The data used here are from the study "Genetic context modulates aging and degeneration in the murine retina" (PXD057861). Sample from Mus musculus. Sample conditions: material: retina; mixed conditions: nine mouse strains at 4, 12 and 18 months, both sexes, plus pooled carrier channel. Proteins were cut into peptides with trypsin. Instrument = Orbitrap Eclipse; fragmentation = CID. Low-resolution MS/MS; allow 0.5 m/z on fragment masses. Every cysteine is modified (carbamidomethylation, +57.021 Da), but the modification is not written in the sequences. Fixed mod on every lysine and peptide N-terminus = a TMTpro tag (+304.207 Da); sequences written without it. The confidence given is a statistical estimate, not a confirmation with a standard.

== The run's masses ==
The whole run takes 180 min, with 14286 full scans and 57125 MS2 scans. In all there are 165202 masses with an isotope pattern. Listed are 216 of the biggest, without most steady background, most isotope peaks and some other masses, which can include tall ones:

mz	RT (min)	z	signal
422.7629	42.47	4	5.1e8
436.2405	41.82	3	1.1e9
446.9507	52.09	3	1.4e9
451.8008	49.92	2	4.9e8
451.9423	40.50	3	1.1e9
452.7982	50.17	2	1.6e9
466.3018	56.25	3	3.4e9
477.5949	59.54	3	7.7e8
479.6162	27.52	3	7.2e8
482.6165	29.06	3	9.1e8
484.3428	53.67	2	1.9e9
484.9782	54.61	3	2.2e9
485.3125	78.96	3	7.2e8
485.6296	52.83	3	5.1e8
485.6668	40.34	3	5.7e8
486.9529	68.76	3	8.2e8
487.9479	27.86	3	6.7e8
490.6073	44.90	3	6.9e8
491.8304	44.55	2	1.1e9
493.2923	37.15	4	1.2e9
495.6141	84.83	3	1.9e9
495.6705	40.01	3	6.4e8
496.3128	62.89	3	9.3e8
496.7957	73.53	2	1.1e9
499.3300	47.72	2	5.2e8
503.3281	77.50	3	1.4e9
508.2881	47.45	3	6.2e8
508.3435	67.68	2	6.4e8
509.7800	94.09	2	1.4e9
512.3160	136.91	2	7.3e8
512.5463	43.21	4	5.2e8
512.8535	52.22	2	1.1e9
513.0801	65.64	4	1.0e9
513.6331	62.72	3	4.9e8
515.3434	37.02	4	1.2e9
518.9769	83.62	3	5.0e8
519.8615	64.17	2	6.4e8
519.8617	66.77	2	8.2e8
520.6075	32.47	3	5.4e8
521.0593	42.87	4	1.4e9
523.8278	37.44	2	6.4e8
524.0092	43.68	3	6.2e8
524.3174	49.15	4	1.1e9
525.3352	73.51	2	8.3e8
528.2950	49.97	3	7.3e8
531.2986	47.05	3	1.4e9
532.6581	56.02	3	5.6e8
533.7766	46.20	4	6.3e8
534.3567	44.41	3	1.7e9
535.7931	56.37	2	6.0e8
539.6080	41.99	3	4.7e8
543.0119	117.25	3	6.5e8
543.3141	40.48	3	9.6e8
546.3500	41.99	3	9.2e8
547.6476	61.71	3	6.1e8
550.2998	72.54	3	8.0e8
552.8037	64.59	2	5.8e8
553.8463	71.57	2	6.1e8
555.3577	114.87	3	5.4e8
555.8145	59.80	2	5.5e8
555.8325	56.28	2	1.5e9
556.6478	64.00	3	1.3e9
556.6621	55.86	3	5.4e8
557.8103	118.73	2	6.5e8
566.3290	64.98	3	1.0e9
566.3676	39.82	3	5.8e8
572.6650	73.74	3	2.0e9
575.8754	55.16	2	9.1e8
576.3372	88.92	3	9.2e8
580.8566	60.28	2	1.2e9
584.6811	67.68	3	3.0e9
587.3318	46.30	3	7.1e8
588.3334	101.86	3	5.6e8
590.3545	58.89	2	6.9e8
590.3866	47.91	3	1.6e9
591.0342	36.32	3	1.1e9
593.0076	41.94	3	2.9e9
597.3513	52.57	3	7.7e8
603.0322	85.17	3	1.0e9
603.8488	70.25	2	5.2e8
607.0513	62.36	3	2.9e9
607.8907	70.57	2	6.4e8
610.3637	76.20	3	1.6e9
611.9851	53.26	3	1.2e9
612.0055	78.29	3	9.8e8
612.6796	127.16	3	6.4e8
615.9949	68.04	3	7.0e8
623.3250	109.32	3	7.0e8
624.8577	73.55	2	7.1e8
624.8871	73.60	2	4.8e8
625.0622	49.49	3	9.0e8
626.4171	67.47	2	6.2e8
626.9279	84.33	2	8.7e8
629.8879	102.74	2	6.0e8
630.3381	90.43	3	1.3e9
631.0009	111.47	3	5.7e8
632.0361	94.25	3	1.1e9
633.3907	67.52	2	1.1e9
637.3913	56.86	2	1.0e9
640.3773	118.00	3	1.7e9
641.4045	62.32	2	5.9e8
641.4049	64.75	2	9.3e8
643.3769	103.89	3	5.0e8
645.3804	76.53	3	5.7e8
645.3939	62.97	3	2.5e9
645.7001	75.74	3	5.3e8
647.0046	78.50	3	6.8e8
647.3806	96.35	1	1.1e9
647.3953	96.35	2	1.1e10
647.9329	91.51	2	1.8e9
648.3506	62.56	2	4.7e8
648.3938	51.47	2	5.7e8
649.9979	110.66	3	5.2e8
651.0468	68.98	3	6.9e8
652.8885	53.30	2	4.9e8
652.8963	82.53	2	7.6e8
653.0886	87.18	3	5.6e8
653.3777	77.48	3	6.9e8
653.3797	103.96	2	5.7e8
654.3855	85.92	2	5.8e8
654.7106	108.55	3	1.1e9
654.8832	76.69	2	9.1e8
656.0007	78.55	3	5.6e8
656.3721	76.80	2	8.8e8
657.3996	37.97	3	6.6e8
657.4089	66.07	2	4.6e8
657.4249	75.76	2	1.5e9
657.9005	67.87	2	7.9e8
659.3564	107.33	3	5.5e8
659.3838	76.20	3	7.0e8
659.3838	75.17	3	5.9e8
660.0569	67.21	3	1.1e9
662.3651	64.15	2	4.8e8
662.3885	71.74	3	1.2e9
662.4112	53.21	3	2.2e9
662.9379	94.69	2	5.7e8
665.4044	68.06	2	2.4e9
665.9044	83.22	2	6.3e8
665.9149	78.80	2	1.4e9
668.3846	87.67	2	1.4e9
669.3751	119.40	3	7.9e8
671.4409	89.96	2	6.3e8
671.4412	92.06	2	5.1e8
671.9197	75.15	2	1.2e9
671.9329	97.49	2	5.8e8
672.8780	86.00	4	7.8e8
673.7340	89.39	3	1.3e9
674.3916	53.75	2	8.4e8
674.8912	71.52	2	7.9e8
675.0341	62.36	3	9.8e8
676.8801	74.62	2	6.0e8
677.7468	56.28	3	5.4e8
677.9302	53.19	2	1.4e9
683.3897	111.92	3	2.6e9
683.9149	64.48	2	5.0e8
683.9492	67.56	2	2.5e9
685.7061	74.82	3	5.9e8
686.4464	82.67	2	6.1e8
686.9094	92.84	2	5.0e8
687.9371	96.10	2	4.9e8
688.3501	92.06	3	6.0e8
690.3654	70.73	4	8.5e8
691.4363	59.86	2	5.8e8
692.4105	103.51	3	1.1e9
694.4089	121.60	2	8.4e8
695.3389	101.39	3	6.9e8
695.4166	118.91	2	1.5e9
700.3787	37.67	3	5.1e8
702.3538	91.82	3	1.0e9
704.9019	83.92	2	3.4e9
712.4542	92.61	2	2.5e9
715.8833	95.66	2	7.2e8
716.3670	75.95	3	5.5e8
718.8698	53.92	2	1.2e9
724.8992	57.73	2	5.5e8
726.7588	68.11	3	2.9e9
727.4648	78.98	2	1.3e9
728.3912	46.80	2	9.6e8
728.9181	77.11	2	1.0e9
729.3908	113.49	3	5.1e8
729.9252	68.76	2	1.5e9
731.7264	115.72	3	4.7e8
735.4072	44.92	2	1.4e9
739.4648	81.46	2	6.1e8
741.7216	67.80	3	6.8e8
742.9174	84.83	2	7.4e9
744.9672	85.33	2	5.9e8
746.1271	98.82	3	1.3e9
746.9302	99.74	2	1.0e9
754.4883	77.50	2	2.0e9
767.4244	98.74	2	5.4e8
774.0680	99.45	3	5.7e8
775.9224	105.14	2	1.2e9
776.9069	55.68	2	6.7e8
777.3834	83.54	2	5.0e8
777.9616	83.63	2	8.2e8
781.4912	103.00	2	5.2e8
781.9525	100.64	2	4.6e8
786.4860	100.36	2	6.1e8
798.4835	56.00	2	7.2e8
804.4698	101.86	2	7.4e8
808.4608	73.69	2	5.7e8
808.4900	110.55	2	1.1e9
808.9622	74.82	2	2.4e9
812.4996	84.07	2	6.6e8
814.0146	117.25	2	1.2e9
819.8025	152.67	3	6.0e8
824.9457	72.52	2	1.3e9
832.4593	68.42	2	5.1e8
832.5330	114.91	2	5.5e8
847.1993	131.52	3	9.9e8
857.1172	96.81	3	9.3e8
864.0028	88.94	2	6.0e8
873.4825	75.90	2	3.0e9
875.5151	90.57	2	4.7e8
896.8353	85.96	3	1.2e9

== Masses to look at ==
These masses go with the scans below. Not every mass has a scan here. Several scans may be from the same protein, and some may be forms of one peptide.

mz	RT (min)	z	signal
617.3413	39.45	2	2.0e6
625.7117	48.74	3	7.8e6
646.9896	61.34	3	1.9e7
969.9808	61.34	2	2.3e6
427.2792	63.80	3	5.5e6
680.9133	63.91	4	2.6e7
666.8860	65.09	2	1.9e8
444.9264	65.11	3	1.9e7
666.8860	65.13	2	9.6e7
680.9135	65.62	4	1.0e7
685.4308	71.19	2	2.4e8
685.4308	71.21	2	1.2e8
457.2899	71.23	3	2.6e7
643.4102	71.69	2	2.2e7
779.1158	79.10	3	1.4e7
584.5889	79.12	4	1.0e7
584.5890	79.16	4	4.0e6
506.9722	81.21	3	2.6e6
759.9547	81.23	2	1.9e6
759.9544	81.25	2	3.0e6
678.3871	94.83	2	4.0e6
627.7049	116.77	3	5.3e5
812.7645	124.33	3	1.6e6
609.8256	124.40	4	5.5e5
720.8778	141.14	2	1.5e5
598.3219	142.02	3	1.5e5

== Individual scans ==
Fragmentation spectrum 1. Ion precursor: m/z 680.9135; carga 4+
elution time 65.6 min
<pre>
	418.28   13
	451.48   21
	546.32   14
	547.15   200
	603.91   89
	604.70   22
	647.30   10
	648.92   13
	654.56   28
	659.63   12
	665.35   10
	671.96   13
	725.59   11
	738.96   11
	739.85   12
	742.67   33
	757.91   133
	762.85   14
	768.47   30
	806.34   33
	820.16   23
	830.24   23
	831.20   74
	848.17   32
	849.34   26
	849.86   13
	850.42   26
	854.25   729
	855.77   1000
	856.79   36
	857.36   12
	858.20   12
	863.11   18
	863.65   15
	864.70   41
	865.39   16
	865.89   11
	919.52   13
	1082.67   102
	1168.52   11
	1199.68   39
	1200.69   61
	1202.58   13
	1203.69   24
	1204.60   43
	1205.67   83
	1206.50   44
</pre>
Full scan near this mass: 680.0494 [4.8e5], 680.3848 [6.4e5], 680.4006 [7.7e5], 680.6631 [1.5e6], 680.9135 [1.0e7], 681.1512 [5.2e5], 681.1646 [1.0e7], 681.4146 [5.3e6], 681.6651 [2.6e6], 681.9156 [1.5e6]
Putative peptide: LQTCCDKPLLKK
ID confidence: firm
Lower-ranked matches: none found
What each peak is:
854.25 → b9-H2O²⁺
547.15 → y6³⁺
757.91 → b7²⁺
1082.67 → b6
603.91 → y5²⁺
806.34 → b8²⁺
820.16 → y6²⁺
451.48 → y1

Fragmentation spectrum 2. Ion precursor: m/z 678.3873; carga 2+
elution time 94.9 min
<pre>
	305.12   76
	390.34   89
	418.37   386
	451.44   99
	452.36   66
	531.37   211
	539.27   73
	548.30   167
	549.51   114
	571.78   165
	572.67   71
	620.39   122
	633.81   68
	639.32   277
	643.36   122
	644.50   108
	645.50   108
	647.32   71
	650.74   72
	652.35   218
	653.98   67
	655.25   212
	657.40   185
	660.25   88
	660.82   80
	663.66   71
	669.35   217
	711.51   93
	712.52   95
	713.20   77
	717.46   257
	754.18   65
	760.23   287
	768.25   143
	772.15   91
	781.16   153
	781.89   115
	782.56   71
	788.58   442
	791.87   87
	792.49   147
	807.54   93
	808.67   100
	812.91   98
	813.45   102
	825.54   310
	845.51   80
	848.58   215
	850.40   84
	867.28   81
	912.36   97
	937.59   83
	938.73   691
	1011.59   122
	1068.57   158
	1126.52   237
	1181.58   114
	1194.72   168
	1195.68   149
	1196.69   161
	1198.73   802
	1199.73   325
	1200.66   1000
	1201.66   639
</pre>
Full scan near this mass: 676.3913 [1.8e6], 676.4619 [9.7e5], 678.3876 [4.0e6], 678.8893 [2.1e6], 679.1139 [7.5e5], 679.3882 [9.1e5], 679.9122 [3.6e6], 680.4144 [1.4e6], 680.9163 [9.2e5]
Putative peptide: LIGEMYGLR
ID confidence: firm
Lower-ranked matches: none found
What each peak is:
938.73 → y8
418.37 → b1
825.54 → y7
639.32 → y5
717.46 → b4
669.35 → precursor-H2O²⁺
848.58 → b5
531.37 → b2
1068.57 → b7
1011.59 → b6
1181.58 → b8
390.34 → a1

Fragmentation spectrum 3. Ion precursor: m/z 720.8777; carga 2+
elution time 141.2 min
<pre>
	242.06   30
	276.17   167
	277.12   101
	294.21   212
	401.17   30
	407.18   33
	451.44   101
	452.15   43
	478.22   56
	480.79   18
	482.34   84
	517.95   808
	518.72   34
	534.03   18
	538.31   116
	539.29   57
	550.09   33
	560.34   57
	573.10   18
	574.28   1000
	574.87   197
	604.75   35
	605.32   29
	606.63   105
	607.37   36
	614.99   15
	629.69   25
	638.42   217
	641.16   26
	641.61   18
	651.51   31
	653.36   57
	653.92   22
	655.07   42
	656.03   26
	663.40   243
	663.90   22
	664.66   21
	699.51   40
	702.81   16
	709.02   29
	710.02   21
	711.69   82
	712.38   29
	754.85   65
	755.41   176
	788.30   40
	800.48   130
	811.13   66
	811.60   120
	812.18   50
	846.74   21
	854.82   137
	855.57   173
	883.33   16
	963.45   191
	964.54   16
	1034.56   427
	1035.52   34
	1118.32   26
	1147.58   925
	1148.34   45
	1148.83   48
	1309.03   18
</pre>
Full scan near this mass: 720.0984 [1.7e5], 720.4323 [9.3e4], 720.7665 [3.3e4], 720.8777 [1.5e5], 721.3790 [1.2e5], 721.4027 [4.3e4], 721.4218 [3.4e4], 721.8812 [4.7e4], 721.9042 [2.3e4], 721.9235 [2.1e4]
Putative peptide: SNFFYAIQF
ID confidence: firm
Lower-ranked matches: none found
What each peak is:
1147.58 → b7
1034.56 → b6
294.21 → y2
963.45 → b5
276.17 → y2-H2O
800.48 → b4
711.69 → precursor-H2O²⁺
653.36 → b3
788.30 → y6
1035.52 → b6 isotope
407.18 → y3
964.54 → b5 isotope

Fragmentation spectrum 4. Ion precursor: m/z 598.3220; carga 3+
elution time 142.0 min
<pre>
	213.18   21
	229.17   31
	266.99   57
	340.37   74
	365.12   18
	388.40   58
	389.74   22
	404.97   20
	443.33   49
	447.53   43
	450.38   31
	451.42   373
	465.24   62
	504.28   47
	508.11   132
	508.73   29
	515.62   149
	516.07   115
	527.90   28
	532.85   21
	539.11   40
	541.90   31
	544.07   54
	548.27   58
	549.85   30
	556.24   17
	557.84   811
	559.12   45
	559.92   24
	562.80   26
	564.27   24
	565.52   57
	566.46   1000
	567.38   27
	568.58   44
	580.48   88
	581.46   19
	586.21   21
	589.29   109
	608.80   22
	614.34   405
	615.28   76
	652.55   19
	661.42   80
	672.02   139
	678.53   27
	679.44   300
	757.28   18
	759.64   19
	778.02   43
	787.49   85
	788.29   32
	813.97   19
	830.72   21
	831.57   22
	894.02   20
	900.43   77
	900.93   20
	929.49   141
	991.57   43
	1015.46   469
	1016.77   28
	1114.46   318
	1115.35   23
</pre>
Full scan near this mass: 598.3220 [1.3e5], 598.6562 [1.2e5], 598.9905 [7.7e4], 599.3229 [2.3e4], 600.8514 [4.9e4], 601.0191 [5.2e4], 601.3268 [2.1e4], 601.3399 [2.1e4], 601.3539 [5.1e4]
Putative peptide: unidentified

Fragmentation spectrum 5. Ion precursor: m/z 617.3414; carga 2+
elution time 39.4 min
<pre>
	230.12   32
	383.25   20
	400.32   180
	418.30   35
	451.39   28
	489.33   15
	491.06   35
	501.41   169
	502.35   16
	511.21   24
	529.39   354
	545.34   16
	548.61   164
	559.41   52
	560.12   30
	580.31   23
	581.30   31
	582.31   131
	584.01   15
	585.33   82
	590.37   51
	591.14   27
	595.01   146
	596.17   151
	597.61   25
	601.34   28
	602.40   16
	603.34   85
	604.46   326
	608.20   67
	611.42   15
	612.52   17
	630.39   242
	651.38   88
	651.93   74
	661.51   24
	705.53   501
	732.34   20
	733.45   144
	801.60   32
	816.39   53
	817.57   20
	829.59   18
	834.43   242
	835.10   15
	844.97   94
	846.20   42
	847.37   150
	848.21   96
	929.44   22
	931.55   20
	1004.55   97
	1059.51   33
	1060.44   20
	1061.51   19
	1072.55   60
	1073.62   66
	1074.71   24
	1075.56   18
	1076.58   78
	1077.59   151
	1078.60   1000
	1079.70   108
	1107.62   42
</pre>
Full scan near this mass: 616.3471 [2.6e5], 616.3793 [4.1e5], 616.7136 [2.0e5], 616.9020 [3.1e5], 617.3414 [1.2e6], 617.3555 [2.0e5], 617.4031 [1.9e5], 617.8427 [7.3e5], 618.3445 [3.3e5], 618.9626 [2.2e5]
Putative peptide: LADEPTQR
ID confidence: fair
Lower-ranked matches: LADETPQR, speculative
What each peak is (first sequence):
604.46 → b3
630.39 → y5
501.41 → y4
733.45 → b4
816.39 → y7
418.30 → b1
1059.51 → b7
817.57 → y7 isotope
931.55 → b6
1060.44 → b7 isotope
502.35 → y4 isotope

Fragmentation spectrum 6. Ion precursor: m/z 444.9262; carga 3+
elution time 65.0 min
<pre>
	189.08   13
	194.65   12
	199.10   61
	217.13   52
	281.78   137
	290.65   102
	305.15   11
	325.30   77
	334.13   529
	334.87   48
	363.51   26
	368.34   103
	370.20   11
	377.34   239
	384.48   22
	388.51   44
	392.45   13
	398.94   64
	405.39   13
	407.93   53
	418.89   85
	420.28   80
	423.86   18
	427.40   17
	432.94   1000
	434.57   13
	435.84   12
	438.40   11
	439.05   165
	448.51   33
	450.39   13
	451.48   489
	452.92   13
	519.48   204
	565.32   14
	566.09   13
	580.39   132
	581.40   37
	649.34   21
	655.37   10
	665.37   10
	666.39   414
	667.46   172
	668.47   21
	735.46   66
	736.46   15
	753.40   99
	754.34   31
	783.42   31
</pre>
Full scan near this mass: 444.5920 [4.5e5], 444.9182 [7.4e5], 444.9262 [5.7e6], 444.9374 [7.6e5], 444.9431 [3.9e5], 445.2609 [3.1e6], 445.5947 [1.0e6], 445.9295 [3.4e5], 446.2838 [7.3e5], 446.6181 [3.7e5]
Putative peptide: STSSSQK
ID confidence: firm
Lower-ranked matches: none found
What each peak is:
432.94 → b6-H2O²⁺
334.13 → b4²⁺
451.48 → y1
666.39 → y3
377.34 → y4²⁺
439.05 → precursor-H2O³⁺
580.39 → b3
368.34 → y4-H2O²⁺
290.65 → y2²⁺ or b3²⁺
753.40 → y4
735.46 → y4-H2O
581.40 → b3 isotope
736.46 → y4-H2O isotope

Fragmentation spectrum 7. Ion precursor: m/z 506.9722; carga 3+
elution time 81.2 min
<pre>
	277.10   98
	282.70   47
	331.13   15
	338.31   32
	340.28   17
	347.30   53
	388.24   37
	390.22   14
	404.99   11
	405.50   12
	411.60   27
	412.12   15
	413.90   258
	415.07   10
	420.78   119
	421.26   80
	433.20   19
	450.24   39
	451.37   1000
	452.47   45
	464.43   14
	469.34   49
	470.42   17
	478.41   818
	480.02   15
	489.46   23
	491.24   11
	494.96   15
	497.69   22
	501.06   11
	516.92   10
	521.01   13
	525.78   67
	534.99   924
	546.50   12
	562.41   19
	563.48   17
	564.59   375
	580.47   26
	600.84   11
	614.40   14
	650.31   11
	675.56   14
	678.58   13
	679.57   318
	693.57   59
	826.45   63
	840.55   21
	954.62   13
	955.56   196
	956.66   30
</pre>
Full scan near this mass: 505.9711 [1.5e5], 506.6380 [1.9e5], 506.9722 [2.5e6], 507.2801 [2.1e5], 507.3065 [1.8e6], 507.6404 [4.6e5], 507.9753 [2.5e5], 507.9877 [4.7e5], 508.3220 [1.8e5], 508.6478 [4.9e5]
Putative peptide: SSTVFELK
ID confidence: firm
Lower-ranked matches: none found
What each peak is:
451.37 → y1 or a2
534.99 → b7²⁺
478.41 → b6²⁺
564.59 → y2 or y7²⁺
679.57 → b4
413.90 → b5²⁺
955.56 → b6
420.78 → y4²⁺
826.45 → b5
693.57 → y3
347.30 → y3²⁺
469.34 → b6-H2O²⁺
956.66 → b6 isotope
580.47 → b3
840.55 → y4

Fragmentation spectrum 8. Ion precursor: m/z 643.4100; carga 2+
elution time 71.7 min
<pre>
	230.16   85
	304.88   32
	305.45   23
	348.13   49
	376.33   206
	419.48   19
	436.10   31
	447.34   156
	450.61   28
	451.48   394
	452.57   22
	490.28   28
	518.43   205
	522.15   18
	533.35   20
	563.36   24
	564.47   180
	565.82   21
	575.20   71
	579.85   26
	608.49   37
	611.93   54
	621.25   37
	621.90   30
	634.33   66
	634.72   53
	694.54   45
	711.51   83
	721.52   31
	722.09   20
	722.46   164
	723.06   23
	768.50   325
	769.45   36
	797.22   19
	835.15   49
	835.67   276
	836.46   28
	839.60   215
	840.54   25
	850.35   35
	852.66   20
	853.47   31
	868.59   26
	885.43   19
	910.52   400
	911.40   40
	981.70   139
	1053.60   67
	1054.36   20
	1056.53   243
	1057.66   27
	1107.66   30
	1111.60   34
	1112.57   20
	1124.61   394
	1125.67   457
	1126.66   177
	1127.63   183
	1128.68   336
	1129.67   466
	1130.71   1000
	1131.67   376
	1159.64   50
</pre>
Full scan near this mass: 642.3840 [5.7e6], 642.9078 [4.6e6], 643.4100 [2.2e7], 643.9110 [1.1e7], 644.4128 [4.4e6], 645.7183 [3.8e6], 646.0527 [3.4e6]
Putative peptide: AAAFVAK
ID confidence: firm
Lower-ranked matches: none found
What each peak is:
910.52 → y6
451.48 → y1
768.50 → y4
835.67 → b6
839.60 → y5
376.33 → b1
518.43 → b3
447.34 → b2
911.40 → y6 isotope
769.45 → y4 isotope
490.28 → a3
840.54 → y5 isotope
452.57 → y1 isotope

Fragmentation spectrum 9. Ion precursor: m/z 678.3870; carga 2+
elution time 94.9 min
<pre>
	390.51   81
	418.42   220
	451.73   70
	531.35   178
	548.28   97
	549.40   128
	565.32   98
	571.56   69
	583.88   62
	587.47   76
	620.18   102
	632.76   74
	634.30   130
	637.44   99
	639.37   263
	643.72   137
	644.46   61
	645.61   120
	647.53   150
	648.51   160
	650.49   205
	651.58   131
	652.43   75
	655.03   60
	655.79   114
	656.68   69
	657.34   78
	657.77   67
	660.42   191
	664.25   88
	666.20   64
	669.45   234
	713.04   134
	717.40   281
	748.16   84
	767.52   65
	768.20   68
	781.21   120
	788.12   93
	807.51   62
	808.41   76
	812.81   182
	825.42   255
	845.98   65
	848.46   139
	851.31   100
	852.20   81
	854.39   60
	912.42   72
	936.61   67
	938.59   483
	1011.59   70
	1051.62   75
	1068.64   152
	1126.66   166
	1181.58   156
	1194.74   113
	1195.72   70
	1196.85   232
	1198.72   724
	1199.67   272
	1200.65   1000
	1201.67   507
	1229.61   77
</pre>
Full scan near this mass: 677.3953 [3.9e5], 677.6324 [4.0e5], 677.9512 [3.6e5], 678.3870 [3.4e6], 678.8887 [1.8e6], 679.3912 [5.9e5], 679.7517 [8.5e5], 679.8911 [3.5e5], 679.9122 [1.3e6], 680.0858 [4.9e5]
The same precursor as scan 2 and at about the same time. Shared peaks include scan 2's b4, b5, b6, b7, b8, y5, y7 and y8.
Putative peptide: LIGEMYGLR
ID confidence: firm
Lower-ranked matches: none found
What each peak is:
938.59 → y8
717.40 → b4
639.37 → y5
825.42 → y7
669.45 → precursor-H2O²⁺
418.42 → b1
531.35 → b2
1181.58 → b8
1068.64 → b7
848.46 → b5
390.51 → a1
808.41 → y7-NH3
1011.59 → b6
768.20 → y6
807.51 → y7-H2O

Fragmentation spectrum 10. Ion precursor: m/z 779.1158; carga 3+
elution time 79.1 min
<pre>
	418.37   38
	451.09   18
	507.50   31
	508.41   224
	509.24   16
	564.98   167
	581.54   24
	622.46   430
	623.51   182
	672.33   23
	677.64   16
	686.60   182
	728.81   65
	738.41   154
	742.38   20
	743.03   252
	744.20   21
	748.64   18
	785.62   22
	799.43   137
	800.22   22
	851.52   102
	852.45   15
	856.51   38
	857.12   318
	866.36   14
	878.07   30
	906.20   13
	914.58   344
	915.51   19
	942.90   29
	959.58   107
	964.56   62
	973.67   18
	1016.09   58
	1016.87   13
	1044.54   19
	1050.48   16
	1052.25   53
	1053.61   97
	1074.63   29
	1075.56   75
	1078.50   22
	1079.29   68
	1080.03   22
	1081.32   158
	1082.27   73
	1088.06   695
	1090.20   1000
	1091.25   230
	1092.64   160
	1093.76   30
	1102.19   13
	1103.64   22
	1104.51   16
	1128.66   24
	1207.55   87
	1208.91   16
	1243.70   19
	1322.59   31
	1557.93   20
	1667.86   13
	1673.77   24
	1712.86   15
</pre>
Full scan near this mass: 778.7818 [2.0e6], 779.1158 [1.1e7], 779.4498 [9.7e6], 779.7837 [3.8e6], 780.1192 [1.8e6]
Putative peptide: LYKDDQLLDDGK
ID confidence: firm
Lower-ranked matches: none found
What each peak is:
622.46 → b5²⁺
914.58 → b10²⁺
857.12 → b9²⁺
743.03 → b7²⁺
508.41 → y2
686.60 → b6²⁺
564.98 → b4²⁺
1092.64 → y7
738.41 → y4
799.43 → b8²⁺
959.58 → y11²⁺
851.52 → y5
1207.55 → y8
1075.56 → y7-NH3
964.56 → y6
418.37 → b1
507.50 → b3²⁺
1322.59 → y9
1093.76 → y7 isotope
878.07 → y10²⁺
942.90 → b11²⁺
1074.63 → y7-H2O
581.54 → b2
1128.66 → b4
1243.70 → b5
509.24 → y2 isotope
852.45 → y5 isotope

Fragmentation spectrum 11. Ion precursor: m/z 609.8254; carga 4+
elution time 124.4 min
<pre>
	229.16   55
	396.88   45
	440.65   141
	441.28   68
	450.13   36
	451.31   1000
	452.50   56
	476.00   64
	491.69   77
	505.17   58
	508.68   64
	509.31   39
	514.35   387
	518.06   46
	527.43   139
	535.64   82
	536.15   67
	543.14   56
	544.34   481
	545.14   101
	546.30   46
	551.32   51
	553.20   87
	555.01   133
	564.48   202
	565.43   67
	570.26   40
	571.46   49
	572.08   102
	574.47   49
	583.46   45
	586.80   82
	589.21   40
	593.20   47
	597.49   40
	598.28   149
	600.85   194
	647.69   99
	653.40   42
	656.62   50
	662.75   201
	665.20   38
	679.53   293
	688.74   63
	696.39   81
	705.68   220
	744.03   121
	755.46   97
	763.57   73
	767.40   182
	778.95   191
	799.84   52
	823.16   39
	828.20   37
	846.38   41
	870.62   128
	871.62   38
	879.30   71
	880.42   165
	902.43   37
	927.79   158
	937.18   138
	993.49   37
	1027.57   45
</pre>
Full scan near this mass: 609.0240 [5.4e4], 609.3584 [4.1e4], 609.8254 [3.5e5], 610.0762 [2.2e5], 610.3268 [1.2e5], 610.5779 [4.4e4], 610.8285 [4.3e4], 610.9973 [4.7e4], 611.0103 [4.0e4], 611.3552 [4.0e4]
Putative peptide: EAFDLFDADGTGTIDIK
ID confidence: firm
Lower-ranked matches: none found
What each peak is:
451.31 → y1
514.35 → b6²⁺
679.53 → y3
705.68 → y11²⁺
564.48 → y2
778.95 → y12²⁺
767.40 → b4
880.42 → b5
598.28 → b8-H2O²⁺
937.18 → b15²⁺
555.01 → y8²⁺
870.62 → b14-H2O²⁺
744.03 → b11²⁺
647.69 → y10²⁺
696.39 → y11-H2O²⁺
565.43 → y2 isotope
505.17 → b2
452.50 → y1 isotope
1027.57 → b6

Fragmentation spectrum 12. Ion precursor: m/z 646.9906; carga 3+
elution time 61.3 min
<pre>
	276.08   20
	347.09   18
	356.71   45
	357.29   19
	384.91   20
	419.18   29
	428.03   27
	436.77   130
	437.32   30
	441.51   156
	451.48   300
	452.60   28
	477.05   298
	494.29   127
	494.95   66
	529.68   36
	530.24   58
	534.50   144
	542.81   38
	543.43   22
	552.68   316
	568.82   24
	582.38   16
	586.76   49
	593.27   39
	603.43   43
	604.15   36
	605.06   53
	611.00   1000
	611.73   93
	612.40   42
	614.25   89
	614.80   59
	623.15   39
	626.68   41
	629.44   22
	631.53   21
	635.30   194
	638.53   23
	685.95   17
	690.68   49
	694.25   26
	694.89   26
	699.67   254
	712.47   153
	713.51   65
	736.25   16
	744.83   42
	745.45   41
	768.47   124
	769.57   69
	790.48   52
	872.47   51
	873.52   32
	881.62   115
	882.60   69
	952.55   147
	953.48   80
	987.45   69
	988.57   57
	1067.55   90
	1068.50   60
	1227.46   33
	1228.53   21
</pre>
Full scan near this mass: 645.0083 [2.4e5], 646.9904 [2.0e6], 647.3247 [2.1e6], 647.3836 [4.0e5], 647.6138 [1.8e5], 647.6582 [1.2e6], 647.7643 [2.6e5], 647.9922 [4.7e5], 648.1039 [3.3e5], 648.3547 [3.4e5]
Putative peptide: NYGELADCCTK
ID confidence: firm
Lower-ranked matches: none found
What each peak is:
552.68 → y2
451.48 → y1
477.05 → b6²⁺
441.51 → b5²⁺
712.47 → y3
952.55 → b6
534.50 → b7²⁺ or y2-H2O
436.77 → y4²⁺
494.29 → y5²⁺
768.47 → b4
881.62 → b5
1067.55 → b7
614.25 → b8²⁺
953.48 → b6 isotope
987.45 → y5
769.57 → b4 isotope
882.60 → b5 isotope
713.51 → y3 isotope
1068.50 → b7 isotope
872.47 → y4
873.52 → y4 isotope
419.18 → b1
452.60 → y1 isotope
582.38 → b2

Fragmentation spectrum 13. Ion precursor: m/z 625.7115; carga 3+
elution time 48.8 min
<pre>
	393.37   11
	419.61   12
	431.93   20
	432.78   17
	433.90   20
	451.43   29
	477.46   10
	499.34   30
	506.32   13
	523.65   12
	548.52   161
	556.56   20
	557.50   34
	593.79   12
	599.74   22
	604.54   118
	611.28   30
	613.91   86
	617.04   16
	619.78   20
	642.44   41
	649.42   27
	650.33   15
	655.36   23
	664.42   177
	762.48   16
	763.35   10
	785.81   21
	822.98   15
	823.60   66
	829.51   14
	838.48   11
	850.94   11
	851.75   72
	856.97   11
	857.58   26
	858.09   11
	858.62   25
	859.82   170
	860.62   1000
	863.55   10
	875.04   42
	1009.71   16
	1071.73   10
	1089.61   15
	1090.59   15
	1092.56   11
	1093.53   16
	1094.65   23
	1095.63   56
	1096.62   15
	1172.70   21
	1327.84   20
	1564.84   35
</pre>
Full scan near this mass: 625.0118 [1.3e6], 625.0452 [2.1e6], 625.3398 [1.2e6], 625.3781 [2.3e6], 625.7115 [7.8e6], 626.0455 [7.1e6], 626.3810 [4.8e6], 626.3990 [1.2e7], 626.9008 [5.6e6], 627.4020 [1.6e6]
Putative peptide: KESCLTPK
ID confidence: firm
Lower-ranked matches: none found
What each peak is:
664.42 → b6²⁺
548.52 → y2
613.91 → b5²⁺
1095.63 → b4-H2O
557.50 → b4²⁺
451.43 → y1
649.42 → y3
433.90 → b2²⁺
1327.84 → b6
1096.62 → b4-H2O isotope

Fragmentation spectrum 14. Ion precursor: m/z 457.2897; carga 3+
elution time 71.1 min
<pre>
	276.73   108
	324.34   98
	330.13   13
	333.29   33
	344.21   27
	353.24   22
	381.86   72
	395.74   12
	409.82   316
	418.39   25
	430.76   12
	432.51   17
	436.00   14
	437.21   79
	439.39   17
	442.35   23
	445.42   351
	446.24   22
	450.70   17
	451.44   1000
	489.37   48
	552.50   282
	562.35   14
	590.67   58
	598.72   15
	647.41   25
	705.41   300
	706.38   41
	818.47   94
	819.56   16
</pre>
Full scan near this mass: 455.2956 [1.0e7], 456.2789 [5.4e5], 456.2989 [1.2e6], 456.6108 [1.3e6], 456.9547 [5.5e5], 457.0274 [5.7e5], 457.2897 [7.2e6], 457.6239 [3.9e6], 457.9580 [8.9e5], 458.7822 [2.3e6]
Putative peptide: LATDLTK
ID confidence: firm
Lower-ranked matches: none found
What each peak is:
451.44 → y1
409.82 → b5²⁺
705.41 → b4
552.50 → y2
276.73 → y2²⁺
324.34 → y3-H2O²⁺
818.47 → b5
381.86 → y4-H2O²⁺
590.67 → b3
489.37 → b2
706.38 → b4 isotope
333.29 → y3²⁺
344.21 → b4-H2O²⁺
418.39 → b1
647.41 → y3-H2O
353.24 → b4²⁺
819.56 → b5 isotope

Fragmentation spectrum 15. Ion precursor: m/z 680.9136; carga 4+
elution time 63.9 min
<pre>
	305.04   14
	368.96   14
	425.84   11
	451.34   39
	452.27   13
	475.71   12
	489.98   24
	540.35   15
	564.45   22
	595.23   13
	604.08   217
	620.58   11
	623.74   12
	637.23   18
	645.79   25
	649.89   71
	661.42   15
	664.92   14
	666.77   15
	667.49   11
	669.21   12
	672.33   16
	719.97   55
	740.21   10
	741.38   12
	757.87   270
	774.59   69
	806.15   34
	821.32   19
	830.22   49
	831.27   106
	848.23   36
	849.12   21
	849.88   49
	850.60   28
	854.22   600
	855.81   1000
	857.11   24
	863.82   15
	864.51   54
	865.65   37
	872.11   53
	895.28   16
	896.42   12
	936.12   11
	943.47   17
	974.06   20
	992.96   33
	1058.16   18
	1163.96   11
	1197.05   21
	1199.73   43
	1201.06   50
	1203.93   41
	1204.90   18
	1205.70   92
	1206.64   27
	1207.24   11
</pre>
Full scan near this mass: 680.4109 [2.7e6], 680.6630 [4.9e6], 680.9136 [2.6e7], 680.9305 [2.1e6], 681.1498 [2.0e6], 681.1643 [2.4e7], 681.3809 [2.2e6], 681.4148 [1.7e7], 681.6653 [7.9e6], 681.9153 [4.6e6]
Putative peptide: KLQTCCDKPLLK
ID confidence: firm
Lower-ranked matches: none found
What each peak is:
757.87 → b7²⁺
604.08 → y5²⁺
774.59 → y4
872.11 → y9²⁺
451.34 → y1
850.60 → b2
489.98 → b3²⁺
564.45 → y2
452.27 → y1 isotope

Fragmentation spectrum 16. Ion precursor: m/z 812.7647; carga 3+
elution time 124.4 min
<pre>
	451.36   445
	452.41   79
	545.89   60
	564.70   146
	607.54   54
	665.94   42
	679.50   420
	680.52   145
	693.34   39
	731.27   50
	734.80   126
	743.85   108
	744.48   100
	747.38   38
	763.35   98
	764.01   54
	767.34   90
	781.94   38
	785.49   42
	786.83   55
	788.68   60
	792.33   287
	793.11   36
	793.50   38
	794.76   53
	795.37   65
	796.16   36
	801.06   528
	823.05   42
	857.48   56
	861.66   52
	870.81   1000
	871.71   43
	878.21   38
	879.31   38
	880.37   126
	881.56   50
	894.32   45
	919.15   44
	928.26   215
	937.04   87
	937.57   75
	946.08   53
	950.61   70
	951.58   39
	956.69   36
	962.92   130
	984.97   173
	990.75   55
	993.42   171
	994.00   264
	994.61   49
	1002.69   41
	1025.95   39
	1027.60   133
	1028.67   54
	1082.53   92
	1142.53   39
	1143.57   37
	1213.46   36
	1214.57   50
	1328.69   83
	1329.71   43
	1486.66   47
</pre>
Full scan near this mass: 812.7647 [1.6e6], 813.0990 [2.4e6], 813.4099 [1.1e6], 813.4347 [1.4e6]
The same neutral mass as scan 11, at another charge and at about the same time. The peaks in common include that scan's b4, b5, b6, b11²⁺, b15²⁺, y1 and y3.
Putative peptide: EAFDLFDADGTGTIDIK
ID confidence: firm
Lower-ranked matches: none found
What each peak is:
870.81 → b14-H2O²⁺
451.36 → y1
679.50 → y3
928.26 → b15-H2O²⁺
984.97 → b16-H2O²⁺ or b16-NH3²⁺
680.52 → y3 isotope
1027.60 → b6
880.37 → b5
734.80 → b11-H2O²⁺
743.85 → b11²⁺
763.35 → b12-H2O²⁺
767.34 → b4
937.04 → b15²⁺
1328.69 → b9
452.41 → y1 isotope
950.61 → y6
545.89 → y8-H2O²⁺
1028.67 → b6 isotope
607.54 → b8²⁺
881.56 → b5 isotope
1486.66 → b11
1329.71 → b9 isotope
823.05 → b13²⁺
951.58 → y6 isotope
693.34 → b10²⁺
1142.53 → b7

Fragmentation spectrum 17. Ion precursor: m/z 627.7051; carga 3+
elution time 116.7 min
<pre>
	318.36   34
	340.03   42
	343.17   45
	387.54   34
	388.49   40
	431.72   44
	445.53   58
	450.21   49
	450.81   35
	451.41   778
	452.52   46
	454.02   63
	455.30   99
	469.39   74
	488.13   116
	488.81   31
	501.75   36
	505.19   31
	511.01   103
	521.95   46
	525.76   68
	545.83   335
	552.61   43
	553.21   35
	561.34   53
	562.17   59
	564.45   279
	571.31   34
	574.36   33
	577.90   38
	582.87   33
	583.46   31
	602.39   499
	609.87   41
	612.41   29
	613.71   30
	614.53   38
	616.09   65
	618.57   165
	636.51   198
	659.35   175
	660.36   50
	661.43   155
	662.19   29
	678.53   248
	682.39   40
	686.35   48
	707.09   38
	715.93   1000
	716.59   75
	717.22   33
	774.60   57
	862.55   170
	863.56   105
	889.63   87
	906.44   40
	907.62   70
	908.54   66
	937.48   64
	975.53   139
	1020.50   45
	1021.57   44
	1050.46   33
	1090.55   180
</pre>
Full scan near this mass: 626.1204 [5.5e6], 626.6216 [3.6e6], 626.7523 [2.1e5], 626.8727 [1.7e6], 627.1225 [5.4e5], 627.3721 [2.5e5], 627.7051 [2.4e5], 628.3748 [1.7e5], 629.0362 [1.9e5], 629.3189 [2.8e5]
Putative peptide: ISMPEIDLNLK
ID confidence: firm
Lower-ranked matches: none found
What each peak is:
715.93 → b10²⁺
451.41 → y1
602.39 → b8²⁺
545.83 → b7²⁺
564.45 → y2
678.53 → y3
636.51 → b3
1090.55 → b7
659.35 → b9²⁺
862.55 → b5
661.43 → y3-NH3
975.53 → b6
488.13 → b6²⁺
863.56 → b5 isotope
889.63 → y5-NH3
454.02 → y5²⁺
774.60 → y4-NH3
452.52 → y1 isotope

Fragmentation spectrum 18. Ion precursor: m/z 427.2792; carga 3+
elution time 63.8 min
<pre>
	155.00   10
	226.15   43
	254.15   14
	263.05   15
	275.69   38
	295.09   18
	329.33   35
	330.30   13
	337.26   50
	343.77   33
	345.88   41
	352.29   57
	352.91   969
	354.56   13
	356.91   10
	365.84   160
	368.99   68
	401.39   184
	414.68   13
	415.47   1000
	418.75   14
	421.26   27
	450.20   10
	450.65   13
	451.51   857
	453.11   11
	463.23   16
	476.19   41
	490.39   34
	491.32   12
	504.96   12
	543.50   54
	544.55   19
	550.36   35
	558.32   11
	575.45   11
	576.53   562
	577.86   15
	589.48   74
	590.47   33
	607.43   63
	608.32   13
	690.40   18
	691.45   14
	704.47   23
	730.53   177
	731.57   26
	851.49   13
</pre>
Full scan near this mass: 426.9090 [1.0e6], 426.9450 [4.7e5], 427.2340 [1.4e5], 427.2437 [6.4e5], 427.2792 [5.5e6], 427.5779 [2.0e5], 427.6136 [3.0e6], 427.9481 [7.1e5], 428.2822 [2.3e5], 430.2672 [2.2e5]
Putative peptide: ASLPGVK
ID confidence: fair
Lower-ranked matches: ISAPGVK, speculative
What each peak is (first sequence):
415.47 → b6²⁺
352.91 → y4²⁺
451.51 → y1
576.53 → b3
730.53 → b5
365.84 → b5²⁺
589.48 → y3-H2O
607.43 → y3
337.26 → b4²⁺
226.15 → y1²⁺
275.69 → y2²⁺
550.36 → y2
731.57 → b5 isotope
704.47 → y4
608.32 → y3 isotope

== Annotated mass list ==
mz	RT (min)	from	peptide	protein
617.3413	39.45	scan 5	LADEPTQR (uncertain)	Ano2, if the peptide is right
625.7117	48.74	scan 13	KESCLTPK	Alb
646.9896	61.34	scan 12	NYGELADCCTK	Alb
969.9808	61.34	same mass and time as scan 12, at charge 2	NYGELADCCTK	Alb
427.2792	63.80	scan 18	ASLPGVK (uncertain)	-
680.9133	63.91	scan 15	KLQTCCDKPLLK	Alb
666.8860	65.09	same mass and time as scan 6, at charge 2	STSSSQK	Ina (or a close relative)
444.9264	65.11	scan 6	STSSSQK	Ina (or a close relative)
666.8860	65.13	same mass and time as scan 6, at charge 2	STSSSQK	Ina (or a close relative)
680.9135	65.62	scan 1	LQTCCDKPLLKK	Alb
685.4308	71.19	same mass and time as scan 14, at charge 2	LATDLTK	Alb
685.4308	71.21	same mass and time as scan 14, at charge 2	LATDLTK	Alb
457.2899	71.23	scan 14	LATDLTK	Alb
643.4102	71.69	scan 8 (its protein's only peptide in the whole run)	AAAFVAK	Dhx58 (rests on one peptide)
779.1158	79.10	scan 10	LYKDDQLLDDGK	Elob
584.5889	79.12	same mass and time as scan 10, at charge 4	LYKDDQLLDDGK	Elob
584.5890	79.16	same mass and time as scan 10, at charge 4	LYKDDQLLDDGK	Elob
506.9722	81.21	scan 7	SSTVFELK	Elob
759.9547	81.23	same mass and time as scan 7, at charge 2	SSTVFELK	Elob
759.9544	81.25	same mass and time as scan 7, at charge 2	SSTVFELK	Elob
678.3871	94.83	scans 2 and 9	LIGEMYGLR	Ndufa13
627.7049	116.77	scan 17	ISMPEIDLNLK	Ahnak
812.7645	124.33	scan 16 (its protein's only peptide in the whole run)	EAFDLFDADGTGTIDIK	Cetn2 (rests on one peptide)
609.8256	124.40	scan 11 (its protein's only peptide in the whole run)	EAFDLFDADGTGTIDIK	Cetn2 (rests on one peptide)
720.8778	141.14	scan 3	SNFFYAIQF	Smc3
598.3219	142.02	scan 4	unlabelled	-

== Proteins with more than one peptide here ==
- Scans 1, 12, 13, 14 and 15: 5 peptides of Albumin (Alb, P07724). These scans cover residues 107-117, 198-205, 258-264 and 298-310 of its 608 residues.
- Scans 7 and 10: 2 peptides of Elongin-B (Elob, P62869). These scans cover residues 21-28 and 44-55 of its 118 residues.